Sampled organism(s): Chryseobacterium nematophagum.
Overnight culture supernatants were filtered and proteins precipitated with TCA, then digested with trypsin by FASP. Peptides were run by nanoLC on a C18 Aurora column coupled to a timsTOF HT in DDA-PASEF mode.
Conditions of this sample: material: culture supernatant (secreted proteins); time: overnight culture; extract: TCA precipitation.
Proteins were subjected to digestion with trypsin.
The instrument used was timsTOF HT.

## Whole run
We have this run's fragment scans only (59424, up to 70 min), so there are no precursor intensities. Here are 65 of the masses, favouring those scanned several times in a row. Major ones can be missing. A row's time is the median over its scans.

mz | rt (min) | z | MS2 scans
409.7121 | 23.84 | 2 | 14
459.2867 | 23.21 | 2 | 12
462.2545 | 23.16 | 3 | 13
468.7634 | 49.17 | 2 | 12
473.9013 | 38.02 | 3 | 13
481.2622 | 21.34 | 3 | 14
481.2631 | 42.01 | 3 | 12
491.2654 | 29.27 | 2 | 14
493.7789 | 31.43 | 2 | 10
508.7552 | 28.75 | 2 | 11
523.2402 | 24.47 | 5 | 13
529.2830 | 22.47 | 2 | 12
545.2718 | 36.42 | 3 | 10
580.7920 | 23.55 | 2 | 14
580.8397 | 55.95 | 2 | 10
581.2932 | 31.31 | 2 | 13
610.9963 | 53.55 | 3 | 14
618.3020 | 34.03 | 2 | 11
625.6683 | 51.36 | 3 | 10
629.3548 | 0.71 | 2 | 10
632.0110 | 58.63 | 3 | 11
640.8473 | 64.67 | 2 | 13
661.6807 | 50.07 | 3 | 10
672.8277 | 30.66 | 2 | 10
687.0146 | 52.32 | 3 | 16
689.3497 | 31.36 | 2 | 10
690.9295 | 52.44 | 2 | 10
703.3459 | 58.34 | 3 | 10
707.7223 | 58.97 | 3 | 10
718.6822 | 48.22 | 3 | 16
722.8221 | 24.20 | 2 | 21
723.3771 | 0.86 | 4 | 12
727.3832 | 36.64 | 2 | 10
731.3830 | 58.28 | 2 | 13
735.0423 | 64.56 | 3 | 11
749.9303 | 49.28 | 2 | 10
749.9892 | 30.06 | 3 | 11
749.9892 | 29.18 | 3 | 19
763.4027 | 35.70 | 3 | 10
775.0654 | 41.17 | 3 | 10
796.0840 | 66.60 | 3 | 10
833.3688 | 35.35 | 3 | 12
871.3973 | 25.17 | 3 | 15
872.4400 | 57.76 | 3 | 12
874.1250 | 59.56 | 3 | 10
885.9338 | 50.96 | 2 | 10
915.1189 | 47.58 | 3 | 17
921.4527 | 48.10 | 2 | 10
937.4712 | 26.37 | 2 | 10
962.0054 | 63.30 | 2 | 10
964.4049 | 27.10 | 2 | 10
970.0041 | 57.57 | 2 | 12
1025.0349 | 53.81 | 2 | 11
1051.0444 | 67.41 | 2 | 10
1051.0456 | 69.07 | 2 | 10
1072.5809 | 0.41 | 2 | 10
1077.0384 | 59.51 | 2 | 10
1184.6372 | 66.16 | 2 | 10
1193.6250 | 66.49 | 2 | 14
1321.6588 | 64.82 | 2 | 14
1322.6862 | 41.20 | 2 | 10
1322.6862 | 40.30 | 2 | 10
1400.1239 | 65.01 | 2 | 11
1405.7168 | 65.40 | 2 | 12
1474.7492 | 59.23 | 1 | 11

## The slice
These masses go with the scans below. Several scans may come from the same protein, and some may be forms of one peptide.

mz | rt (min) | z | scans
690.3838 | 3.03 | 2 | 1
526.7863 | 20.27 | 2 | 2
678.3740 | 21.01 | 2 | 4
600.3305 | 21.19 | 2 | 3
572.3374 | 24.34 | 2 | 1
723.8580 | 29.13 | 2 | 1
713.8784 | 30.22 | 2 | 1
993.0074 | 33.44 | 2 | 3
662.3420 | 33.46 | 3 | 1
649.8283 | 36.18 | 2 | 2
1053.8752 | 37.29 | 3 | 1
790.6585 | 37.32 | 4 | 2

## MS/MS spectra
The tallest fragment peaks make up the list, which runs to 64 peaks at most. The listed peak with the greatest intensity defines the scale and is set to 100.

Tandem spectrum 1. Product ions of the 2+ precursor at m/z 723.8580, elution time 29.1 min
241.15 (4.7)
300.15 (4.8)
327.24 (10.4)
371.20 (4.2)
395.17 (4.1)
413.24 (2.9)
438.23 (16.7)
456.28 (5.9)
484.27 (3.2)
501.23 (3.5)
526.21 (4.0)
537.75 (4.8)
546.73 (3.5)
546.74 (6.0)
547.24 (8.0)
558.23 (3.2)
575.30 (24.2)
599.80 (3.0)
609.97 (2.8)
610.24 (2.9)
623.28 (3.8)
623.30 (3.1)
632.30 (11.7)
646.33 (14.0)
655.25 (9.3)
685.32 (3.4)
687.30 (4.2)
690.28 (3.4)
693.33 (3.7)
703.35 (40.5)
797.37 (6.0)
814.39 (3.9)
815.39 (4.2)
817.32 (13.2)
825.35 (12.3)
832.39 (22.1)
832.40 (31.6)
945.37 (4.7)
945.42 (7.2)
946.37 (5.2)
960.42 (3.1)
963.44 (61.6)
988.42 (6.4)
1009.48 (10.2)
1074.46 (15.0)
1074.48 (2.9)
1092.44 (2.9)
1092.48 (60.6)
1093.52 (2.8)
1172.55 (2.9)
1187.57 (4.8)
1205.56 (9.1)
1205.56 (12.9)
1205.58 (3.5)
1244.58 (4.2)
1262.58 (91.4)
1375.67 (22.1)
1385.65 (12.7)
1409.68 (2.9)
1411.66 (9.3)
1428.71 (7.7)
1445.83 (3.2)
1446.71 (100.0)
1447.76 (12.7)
Ions assigned:
438.23 y3 +YQK
575.30 y4 +H
646.33 y5 +A
703.35 y6 +G
832.40 y7 +E
963.44 y8 +M
1092.48 y9 +E
546.74 y9++
1205.56 y10 +L
1262.58 y11 +G
1375.67 y12 +I
484.27 b5
1009.48 b10
1172.55 b11 +Y
814.39 y7-H2O
945.42 y8-H2O
1074.46 y9-H2O
1187.57 y10-H2O
1244.58 y11-H2O
623.28 y11-NH3++
456.28 a5
1446.71 precursor
300.15 int. GLE
395.17 int. EGAH
413.24 int. IGLE
547.24 y9++ isotope
Best candidate: AIGLEMEGAHYQK (very strong, 99%)
Source protein: Uncharacterized protein (D1632_02915, A0A3M7LFV0)

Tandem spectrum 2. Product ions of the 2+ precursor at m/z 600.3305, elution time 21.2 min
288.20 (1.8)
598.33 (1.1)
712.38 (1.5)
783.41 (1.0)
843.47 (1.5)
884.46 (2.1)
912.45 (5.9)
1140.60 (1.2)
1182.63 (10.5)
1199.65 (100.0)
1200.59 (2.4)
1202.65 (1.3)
Ions assigned:
288.20 y2 +IR
843.47 y7
598.33 b5
712.38 b6 +N
783.41 b7 +A
912.45 b8 +E
884.46 a8
1199.65 precursor
Best candidate: RAEQINAEIR (strong, 90%)
Source protein: DNA-directed RNA polymerase subunit omega (D1631_04140, A0A3M7LEW8)

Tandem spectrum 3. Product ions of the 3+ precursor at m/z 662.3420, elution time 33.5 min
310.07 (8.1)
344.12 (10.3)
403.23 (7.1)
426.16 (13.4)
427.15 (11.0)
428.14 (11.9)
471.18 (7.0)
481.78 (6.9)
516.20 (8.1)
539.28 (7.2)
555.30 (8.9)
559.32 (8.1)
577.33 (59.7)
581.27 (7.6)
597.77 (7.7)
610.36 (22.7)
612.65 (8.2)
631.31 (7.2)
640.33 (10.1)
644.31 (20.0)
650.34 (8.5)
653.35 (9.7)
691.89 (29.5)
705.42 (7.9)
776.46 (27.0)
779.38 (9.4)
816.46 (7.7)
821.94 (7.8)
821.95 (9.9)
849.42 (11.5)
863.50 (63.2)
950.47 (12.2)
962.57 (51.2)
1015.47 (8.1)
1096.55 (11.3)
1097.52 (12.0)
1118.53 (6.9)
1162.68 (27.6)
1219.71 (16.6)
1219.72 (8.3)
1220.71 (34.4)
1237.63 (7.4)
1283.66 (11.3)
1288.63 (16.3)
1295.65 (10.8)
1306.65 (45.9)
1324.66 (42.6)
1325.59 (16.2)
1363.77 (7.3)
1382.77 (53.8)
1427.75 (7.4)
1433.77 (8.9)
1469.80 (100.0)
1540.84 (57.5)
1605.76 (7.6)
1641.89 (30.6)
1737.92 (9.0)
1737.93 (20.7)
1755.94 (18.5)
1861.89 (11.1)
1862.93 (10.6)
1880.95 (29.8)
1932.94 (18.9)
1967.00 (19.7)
Ions assigned:
577.33 y5
705.42 y6 +K
776.46 y7 +A
863.50 y8 +S
962.57 y9 +V
481.78 y9++
1162.68 y11 +SI
1219.71 y12 +G
610.36 y12++
1382.77 y13 +Y
691.89 y13++
1469.80 y14 +S
1540.84 y15 +A
1641.89 y16 +T
1755.94 y17 +N
344.12 b3 +NDN
516.20 b5 +TA
1737.92 y17-H2O
427.15 b4-H2O
428.14 b4-NH3
Best candidate: NDNTASYGSIVSAKPIGYK (very strong, 99%)
Source protein: N-acetylmuramoyl-L-alanine amidase (D1632_14775, A0A3M7L9E0)

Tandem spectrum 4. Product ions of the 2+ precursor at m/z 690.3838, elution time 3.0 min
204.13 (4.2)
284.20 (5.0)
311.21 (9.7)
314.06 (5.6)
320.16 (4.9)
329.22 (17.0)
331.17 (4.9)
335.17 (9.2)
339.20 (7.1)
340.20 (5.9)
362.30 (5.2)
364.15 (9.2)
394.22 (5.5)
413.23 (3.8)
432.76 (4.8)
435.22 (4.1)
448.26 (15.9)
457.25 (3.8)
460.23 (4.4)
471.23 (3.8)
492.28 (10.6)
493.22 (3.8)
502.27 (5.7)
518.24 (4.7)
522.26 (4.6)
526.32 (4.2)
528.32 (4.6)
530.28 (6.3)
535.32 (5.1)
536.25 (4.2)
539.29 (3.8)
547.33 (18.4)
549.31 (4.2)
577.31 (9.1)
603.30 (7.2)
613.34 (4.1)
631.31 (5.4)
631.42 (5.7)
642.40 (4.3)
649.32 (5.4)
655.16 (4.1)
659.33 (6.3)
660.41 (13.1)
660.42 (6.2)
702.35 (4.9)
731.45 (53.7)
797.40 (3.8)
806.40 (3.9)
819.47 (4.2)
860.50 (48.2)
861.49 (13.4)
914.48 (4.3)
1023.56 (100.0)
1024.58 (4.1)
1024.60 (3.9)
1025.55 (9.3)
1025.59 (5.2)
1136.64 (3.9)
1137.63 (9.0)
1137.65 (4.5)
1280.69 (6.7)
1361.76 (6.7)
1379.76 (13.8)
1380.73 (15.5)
Ions assigned:
204.13 y2 +GK
335.17 y3 +M
448.26 y4 +I
547.33 y5 +V
660.41 y6 +I
731.45 y7 +A
860.50 y8 +E
1023.56 y9 +Y
1136.64 y10 +I
1280.69 y12 +GS
649.32 b6
339.20 b4-H2O
502.27 b5-H2O
631.31 b6-H2O
702.35 b7-H2O
1379.76 precursor
284.20 int. AIV
364.15 int. YEA
1137.65 y10 isotope
Best candidate: VGSIYEAIVIMGK (very strong, 99%)
Source protein: DNA-directed RNA polymerase subunit omega (D1631_04140, A0A3M7LEW8)

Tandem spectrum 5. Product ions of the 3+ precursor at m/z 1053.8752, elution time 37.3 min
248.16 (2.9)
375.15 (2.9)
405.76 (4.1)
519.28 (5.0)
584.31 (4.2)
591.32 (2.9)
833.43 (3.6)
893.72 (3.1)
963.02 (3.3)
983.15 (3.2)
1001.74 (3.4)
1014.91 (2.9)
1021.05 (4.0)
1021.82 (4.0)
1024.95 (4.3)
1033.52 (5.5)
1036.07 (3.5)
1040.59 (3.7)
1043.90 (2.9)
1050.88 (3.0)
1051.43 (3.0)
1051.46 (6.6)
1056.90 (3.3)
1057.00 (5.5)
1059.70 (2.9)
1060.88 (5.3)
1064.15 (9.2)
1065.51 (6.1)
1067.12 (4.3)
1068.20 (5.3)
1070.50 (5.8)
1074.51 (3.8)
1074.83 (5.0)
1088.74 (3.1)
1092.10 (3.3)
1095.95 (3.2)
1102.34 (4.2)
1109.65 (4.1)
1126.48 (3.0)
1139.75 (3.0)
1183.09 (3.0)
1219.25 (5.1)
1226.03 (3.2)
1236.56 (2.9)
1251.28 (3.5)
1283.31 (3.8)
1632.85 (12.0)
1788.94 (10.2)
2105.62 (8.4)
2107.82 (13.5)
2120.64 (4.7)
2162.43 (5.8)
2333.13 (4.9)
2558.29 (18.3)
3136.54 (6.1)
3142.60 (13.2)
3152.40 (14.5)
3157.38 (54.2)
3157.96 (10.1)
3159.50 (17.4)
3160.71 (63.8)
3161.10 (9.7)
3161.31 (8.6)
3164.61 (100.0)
Ions assigned:
248.16 y2 +TK
519.28 y5 +GDV
2333.13 y21
2558.29 y23 +PK
1632.85 b15
1788.94 b17 +GV
584.31 b6-H2O
Best candidate: TGVSEKPKPQVTNEHGVEFFTTNIGDVTK (weak, 60%)
Source protein: N-acetylmuramoyl-L-alanine amidase (D1632_14775, A0A3M7L9E0), if the peptide is right

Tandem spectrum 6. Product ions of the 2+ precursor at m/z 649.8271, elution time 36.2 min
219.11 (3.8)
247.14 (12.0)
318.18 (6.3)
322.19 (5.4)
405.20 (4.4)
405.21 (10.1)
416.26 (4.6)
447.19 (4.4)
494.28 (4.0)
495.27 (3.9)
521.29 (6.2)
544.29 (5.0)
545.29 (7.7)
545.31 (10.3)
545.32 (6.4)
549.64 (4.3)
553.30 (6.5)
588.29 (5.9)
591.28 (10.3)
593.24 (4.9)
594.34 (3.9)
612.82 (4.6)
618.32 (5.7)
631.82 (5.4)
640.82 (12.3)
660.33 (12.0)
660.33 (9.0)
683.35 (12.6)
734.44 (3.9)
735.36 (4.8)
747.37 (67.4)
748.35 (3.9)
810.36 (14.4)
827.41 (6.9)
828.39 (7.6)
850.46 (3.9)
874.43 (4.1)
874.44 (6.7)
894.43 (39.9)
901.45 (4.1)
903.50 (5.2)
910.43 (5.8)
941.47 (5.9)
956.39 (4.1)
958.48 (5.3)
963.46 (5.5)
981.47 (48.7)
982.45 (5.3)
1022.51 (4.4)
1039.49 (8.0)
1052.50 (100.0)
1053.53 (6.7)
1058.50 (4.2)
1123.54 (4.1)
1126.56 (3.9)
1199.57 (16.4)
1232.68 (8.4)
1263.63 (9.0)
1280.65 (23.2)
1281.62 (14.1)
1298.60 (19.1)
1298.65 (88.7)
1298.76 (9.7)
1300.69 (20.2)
Ions assigned:
416.26 y3 +QIR
545.31 y4 +E
660.33 y5 +D
747.37 y6 +S
894.43 y7 +F
981.47 y8 +S
1052.50 y9 +A
1199.57 y10 +F
247.14 b2 +VF
318.18 b3 +A
405.21 b4 +S
963.46 y8-H2O
591.28 y10-H2O++
640.82 precursor-H2O++
219.11 int. FA
Best candidate: VFASFSDEQIR (very strong, 99%)
Source protein: N-acetylmuramoyl-L-alanine amidase (D1632_14775, A0A3M7L9E0)

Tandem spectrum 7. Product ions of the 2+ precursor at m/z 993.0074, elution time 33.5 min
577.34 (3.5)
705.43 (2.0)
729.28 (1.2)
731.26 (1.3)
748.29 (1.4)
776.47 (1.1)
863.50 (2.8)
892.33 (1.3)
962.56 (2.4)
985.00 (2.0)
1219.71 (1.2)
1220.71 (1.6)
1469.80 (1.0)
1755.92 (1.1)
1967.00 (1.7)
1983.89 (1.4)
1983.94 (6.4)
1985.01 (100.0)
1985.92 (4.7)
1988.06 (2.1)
Same neutral mass as scan 3, at another charge and at about the same time. The peaks in common include that scan's y5, y6, y7, y8, y9, y12, y14 and y17.
Ions assigned:
577.34 y5
705.43 y6 +K
776.47 y7 +A
863.50 y8 +S
962.56 y9 +V
1219.71 y12 +GSI
1469.80 y14 +SY
1755.92 y17 +NTA
748.29 b7-H2O
892.33 b9-H2O
1985.01 precursor
1220.71 y12 isotope
Best candidate: NDNTASYGSIVSAKPIGYK (strong, 90%)
Source protein: N-acetylmuramoyl-L-alanine amidase (D1632_14775, A0A3M7L9E0)

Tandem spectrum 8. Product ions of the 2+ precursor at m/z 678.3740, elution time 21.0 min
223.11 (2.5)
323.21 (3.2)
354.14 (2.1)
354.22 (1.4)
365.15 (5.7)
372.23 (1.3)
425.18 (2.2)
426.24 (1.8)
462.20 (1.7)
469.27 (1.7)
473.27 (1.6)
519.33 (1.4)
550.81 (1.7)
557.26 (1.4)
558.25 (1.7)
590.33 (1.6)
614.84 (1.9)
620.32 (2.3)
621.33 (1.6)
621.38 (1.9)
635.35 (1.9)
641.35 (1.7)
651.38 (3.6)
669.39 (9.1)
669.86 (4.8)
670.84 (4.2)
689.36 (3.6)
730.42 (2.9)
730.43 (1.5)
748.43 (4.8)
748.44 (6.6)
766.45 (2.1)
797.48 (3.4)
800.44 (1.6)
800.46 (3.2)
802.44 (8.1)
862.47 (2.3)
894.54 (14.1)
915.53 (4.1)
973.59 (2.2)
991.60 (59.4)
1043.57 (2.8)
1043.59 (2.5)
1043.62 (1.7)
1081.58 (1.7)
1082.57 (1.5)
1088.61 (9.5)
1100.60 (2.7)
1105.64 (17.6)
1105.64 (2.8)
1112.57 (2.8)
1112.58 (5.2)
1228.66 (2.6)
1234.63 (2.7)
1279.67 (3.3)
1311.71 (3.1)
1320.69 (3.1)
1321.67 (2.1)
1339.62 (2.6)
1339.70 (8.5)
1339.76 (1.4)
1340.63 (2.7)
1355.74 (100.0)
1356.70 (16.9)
Ions assigned:
372.23 y3 +QPK
473.27 y4 +T
669.39 y6 +PV
797.48 y7 +K
894.54 y8 +P
991.60 y9 +P
1105.64 y10 +N
365.15 b3 +SYN
462.20 b4 +P
1112.57 b10
354.22 y3-H2O
651.38 y6-H2O
973.59 y9-H2O
1088.61 y10-NH3
223.11 a2
669.86 precursor-NH3++
1355.74 precursor
323.21 int. PPK
519.33 int. PPKPV
Best candidate: SYNPPKPVTQPK (very strong, 99%)
Source protein: N-acetylmuramoyl-L-alanine amidase (D1632_14775, A0A3M7L9E0)

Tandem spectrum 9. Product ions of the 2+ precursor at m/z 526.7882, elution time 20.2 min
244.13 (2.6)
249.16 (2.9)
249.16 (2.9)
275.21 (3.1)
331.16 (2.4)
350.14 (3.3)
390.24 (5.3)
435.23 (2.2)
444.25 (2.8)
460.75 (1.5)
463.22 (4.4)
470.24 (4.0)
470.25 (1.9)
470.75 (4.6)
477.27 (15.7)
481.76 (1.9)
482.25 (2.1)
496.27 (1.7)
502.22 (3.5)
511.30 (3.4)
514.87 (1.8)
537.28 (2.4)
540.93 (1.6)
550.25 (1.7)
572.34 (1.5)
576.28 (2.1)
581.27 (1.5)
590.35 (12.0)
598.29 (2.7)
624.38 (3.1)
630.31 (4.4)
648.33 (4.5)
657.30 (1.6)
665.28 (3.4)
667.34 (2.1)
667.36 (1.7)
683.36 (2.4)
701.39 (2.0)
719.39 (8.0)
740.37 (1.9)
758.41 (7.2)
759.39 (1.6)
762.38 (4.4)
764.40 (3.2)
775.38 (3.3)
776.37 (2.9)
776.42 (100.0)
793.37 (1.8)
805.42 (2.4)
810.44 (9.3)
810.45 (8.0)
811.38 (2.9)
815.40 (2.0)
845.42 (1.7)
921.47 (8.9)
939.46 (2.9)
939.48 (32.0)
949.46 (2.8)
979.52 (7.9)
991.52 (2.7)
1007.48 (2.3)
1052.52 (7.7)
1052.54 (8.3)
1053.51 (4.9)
Ions assigned:
275.21 y2 +KK
390.24 y3 +D
477.27 y4 +S
590.35 y5 +I
719.39 y6 +E
776.42 y7 +G
939.48 y8 +Y
470.24 y8++
463.22 b4
572.34 y5-H2O
758.41 y7-H2O
759.39 y7-NH3
921.47 y8-H2O
249.16 a2
244.13 int. DK
331.16 int. SDK
350.14 int. YGE
470.75 y8++ isotope
Best candidate: LYGEISDKK (very strong, 99%)
Source protein: Uncharacterized protein (D1632_02915, A0A3M7LFV0)

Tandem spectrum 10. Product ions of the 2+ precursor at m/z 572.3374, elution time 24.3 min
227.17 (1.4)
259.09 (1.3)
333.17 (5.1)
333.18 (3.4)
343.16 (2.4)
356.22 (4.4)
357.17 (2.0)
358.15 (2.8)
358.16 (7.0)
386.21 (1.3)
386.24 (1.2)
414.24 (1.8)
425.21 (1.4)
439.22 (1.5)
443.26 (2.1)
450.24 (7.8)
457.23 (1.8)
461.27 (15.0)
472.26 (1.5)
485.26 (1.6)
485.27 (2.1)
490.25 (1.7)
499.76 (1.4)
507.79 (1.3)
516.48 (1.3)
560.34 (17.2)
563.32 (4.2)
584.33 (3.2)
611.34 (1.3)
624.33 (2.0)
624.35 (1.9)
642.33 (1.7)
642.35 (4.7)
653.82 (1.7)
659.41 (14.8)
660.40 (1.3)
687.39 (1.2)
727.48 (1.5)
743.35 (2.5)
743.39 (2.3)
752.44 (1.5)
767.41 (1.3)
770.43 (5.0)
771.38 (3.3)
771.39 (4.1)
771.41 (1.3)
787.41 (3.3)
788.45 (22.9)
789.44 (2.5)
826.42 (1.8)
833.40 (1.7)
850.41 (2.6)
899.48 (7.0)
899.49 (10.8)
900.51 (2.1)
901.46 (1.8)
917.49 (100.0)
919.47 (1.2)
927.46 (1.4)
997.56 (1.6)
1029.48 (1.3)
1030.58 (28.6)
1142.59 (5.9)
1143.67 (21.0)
Ions assigned:
333.17 y3 +GEK
461.27 y4 +K
560.34 y5 +V
659.41 y6 +V
788.45 y7 +E
917.49 y8 +E
1030.58 y9 +I
227.17 b2 +II
356.22 b3 +E
485.26 b4 +E
584.33 b5 +V
997.56 b9
443.26 y4-H2O
770.43 y7-H2O
771.41 y7-NH3
899.49 y8-H2O
450.24 y8-H2O++
563.32 precursor-H2O++
1143.67 precursor
259.09 int. EE
358.16 int. EEV
457.23 int. EEVV
Best candidate: IIEEVVKGEK (very strong, 99%)
Source protein: Uncharacterized protein (D1632_02915, A0A3M7LFV0)

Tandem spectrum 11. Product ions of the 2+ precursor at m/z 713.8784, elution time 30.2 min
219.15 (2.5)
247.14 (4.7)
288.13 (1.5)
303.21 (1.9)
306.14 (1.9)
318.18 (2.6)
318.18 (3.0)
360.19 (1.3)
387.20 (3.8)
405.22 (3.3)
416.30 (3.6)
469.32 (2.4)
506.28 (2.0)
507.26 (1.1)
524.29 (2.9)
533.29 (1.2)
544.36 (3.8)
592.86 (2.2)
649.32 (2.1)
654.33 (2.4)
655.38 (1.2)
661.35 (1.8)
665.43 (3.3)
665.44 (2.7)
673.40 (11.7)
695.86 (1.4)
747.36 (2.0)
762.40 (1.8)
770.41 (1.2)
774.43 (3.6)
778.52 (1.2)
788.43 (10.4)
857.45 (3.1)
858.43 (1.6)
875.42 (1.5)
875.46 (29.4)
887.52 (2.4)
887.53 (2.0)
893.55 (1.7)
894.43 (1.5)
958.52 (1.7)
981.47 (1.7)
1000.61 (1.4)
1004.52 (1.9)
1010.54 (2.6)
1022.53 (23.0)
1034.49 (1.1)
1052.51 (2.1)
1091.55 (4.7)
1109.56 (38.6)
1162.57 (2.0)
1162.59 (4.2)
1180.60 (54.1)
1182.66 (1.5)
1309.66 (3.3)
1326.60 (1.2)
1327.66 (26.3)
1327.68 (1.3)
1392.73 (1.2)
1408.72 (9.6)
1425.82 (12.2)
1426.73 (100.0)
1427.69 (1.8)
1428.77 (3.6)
Compared with scan 6, the neutral mass is about 128.10 Da heavier. Recurring here: scan 6's b2, b3 and b4. Moved by the same mass: scan 6's y3 to 544.36 (y4 here), y4 to 673.40 (y5 here), y5 to 788.43 (y6 here), y6 to 875.46 (y7 here), y7 to 1022.53 (y8 here).
Ions assigned:
303.21 y2 +RK
416.30 y3 +I
544.36 y4 +Q
673.40 y5 +E
788.43 y6 +D
875.46 y7 +S
1022.53 y8 +F
1109.56 y9 +S
1180.60 y10 +A
1327.66 y11 +F
247.14 b2 +VF
318.18 b3 +A
405.22 b4 +S
857.45 y7-H2O
858.43 y7-NH3
1004.52 y8-H2O
1091.55 y9-H2O
1162.59 y10-H2O
1309.66 y11-H2O
387.20 b4-H2O
219.15 a2
1426.73 precursor
288.13 int. FAS-H2O
306.14 int. FAS
Best candidate: VFASFSDEQIRK (very strong, 99%)
Source protein: N-acetylmuramoyl-L-alanine amidase (D1632_14775, A0A3M7L9E0)
Another precursor seems to contribute: ANNQIILQTSTPK, 2+, precursor 714.40. Ions: y5 533.29, y6 661.35, y7 774.43, y8 887.52, y9 1000.61

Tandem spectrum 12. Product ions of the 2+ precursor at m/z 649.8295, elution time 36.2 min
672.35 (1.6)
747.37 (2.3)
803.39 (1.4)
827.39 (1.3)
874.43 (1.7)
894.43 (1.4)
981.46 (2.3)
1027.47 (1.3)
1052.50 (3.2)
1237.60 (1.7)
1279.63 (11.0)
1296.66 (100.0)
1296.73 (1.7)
The same precursor as scan 6 and at about the same time. Recurring here: that scan's y6, y7, y8 and y9.
Ions assigned:
747.37 y6
894.43 y7 +F
981.46 y8 +S
1052.50 y9 +A
Best candidate: VFASFSDEQIR (strong, 90%)
Source protein: N-acetylmuramoyl-L-alanine amidase (D1632_14775, A0A3M7L9E0)

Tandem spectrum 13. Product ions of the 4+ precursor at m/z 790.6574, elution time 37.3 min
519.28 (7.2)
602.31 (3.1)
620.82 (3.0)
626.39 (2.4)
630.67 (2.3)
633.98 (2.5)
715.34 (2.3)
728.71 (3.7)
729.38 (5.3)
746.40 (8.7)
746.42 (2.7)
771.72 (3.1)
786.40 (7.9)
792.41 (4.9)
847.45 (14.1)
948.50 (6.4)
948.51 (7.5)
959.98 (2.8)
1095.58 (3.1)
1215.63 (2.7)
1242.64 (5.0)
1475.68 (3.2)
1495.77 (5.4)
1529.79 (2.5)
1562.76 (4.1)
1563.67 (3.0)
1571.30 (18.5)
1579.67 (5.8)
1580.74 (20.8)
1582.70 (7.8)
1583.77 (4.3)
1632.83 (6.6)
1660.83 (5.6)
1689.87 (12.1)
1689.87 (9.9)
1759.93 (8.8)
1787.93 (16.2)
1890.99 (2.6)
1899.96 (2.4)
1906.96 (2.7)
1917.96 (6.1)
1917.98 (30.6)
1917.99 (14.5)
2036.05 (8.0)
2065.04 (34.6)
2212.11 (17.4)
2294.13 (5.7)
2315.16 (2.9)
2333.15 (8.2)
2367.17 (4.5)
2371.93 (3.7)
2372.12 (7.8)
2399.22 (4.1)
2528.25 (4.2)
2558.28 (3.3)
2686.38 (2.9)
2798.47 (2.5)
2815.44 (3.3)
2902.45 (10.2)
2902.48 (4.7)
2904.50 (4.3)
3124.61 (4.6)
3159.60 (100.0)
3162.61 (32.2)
Ions assigned:
519.28 y5
746.40 y7 +NI
847.45 y8 +T
948.50 y9 +T
1095.58 y10 +F
1242.64 y11 +F
2333.15 y21
2558.28 y23 +PK
2686.38 y24 +K
2815.44 y25 +E
2902.45 y26 +S
1529.79 y28++ +GV
602.31 b6
1495.77 b14
1632.83 b15 +H
1689.87 b16 +G
1917.96 b18 +VE
2065.04 b19 +F
2212.11 b20 +F
771.72 b21+++ +T
2528.25 b23 +TN
729.38 y7-NH3
2315.16 y21-H2O
1899.96 b18-H2O
786.40 precursor-NH3++++
3159.60 precursor
Best candidate: TGVSEKPKPQVTNEHGVEFFTTNIGDVTK (very strong, 99%)
Source protein: N-acetylmuramoyl-L-alanine amidase (D1632_14775, A0A3M7L9E0)

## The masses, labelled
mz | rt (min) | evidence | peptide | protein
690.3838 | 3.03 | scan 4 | VGSIYEAIVIMGK | DNA-directed RNA polymerase subunit omega (A0A3M7LEW8)
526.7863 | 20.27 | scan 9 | LYGEISDKK | Uncharacterized protein (A0A3M7LFV0)
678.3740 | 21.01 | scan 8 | SYNPPKPVTQPK | N-acetylmuramoyl-L-alanine amidase (A0A3M7L9E0)
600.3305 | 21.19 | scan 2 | RAEQINAEIR | DNA-directed RNA polymerase subunit omega (A0A3M7LEW8)
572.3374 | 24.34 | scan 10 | IIEEVVKGEK | Uncharacterized protein (A0A3M7LFV0)
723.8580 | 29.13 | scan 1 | AIGLEMEGAHYQK | Uncharacterized protein (A0A3M7LFV0)
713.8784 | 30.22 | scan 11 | VFASFSDEQIRK | N-acetylmuramoyl-L-alanine amidase (A0A3M7L9E0)
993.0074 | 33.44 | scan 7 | NDNTASYGSIVSAKPIGYK | N-acetylmuramoyl-L-alanine amidase (A0A3M7L9E0)
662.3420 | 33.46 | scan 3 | NDNTASYGSIVSAKPIGYK | N-acetylmuramoyl-L-alanine amidase (A0A3M7L9E0)
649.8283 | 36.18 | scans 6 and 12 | VFASFSDEQIR | N-acetylmuramoyl-L-alanine amidase (A0A3M7L9E0)
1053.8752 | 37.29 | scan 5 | TGVSEKPKPQVTNEHGVEFFTTNIGDVTK (uncertain) | N-acetylmuramoyl-L-alanine amidase (A0A3M7L9E0), if the peptide is right
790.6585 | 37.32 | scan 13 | TGVSEKPKPQVTNEHGVEFFTTNIGDVTK | N-acetylmuramoyl-L-alanine amidase (A0A3M7L9E0)

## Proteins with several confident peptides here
- Scans 1, 9 and 10: 3 peptides of Uncharacterized protein (D1632_02915, A0A3M7LFV0). These scans cover residues 162-171, 304-312 and 480-492 of its 563 residues.
- Scans 2 and 4: 2 peptides of DNA-directed RNA polymerase subunit omega (D1631_04140, A0A3M7LEW8). These scans cover residues 24-46 of its 107 residues.
- Scans 3, 6, 7, 8, 11, 12 and 13: 5 peptides of N-acetylmuramoyl-L-alanine amidase (D1632_14775, A0A3M7L9E0). These scans cover residues 27-38, 43-90 and 190-201 of its 341 residues. Scan 5 may belong here too.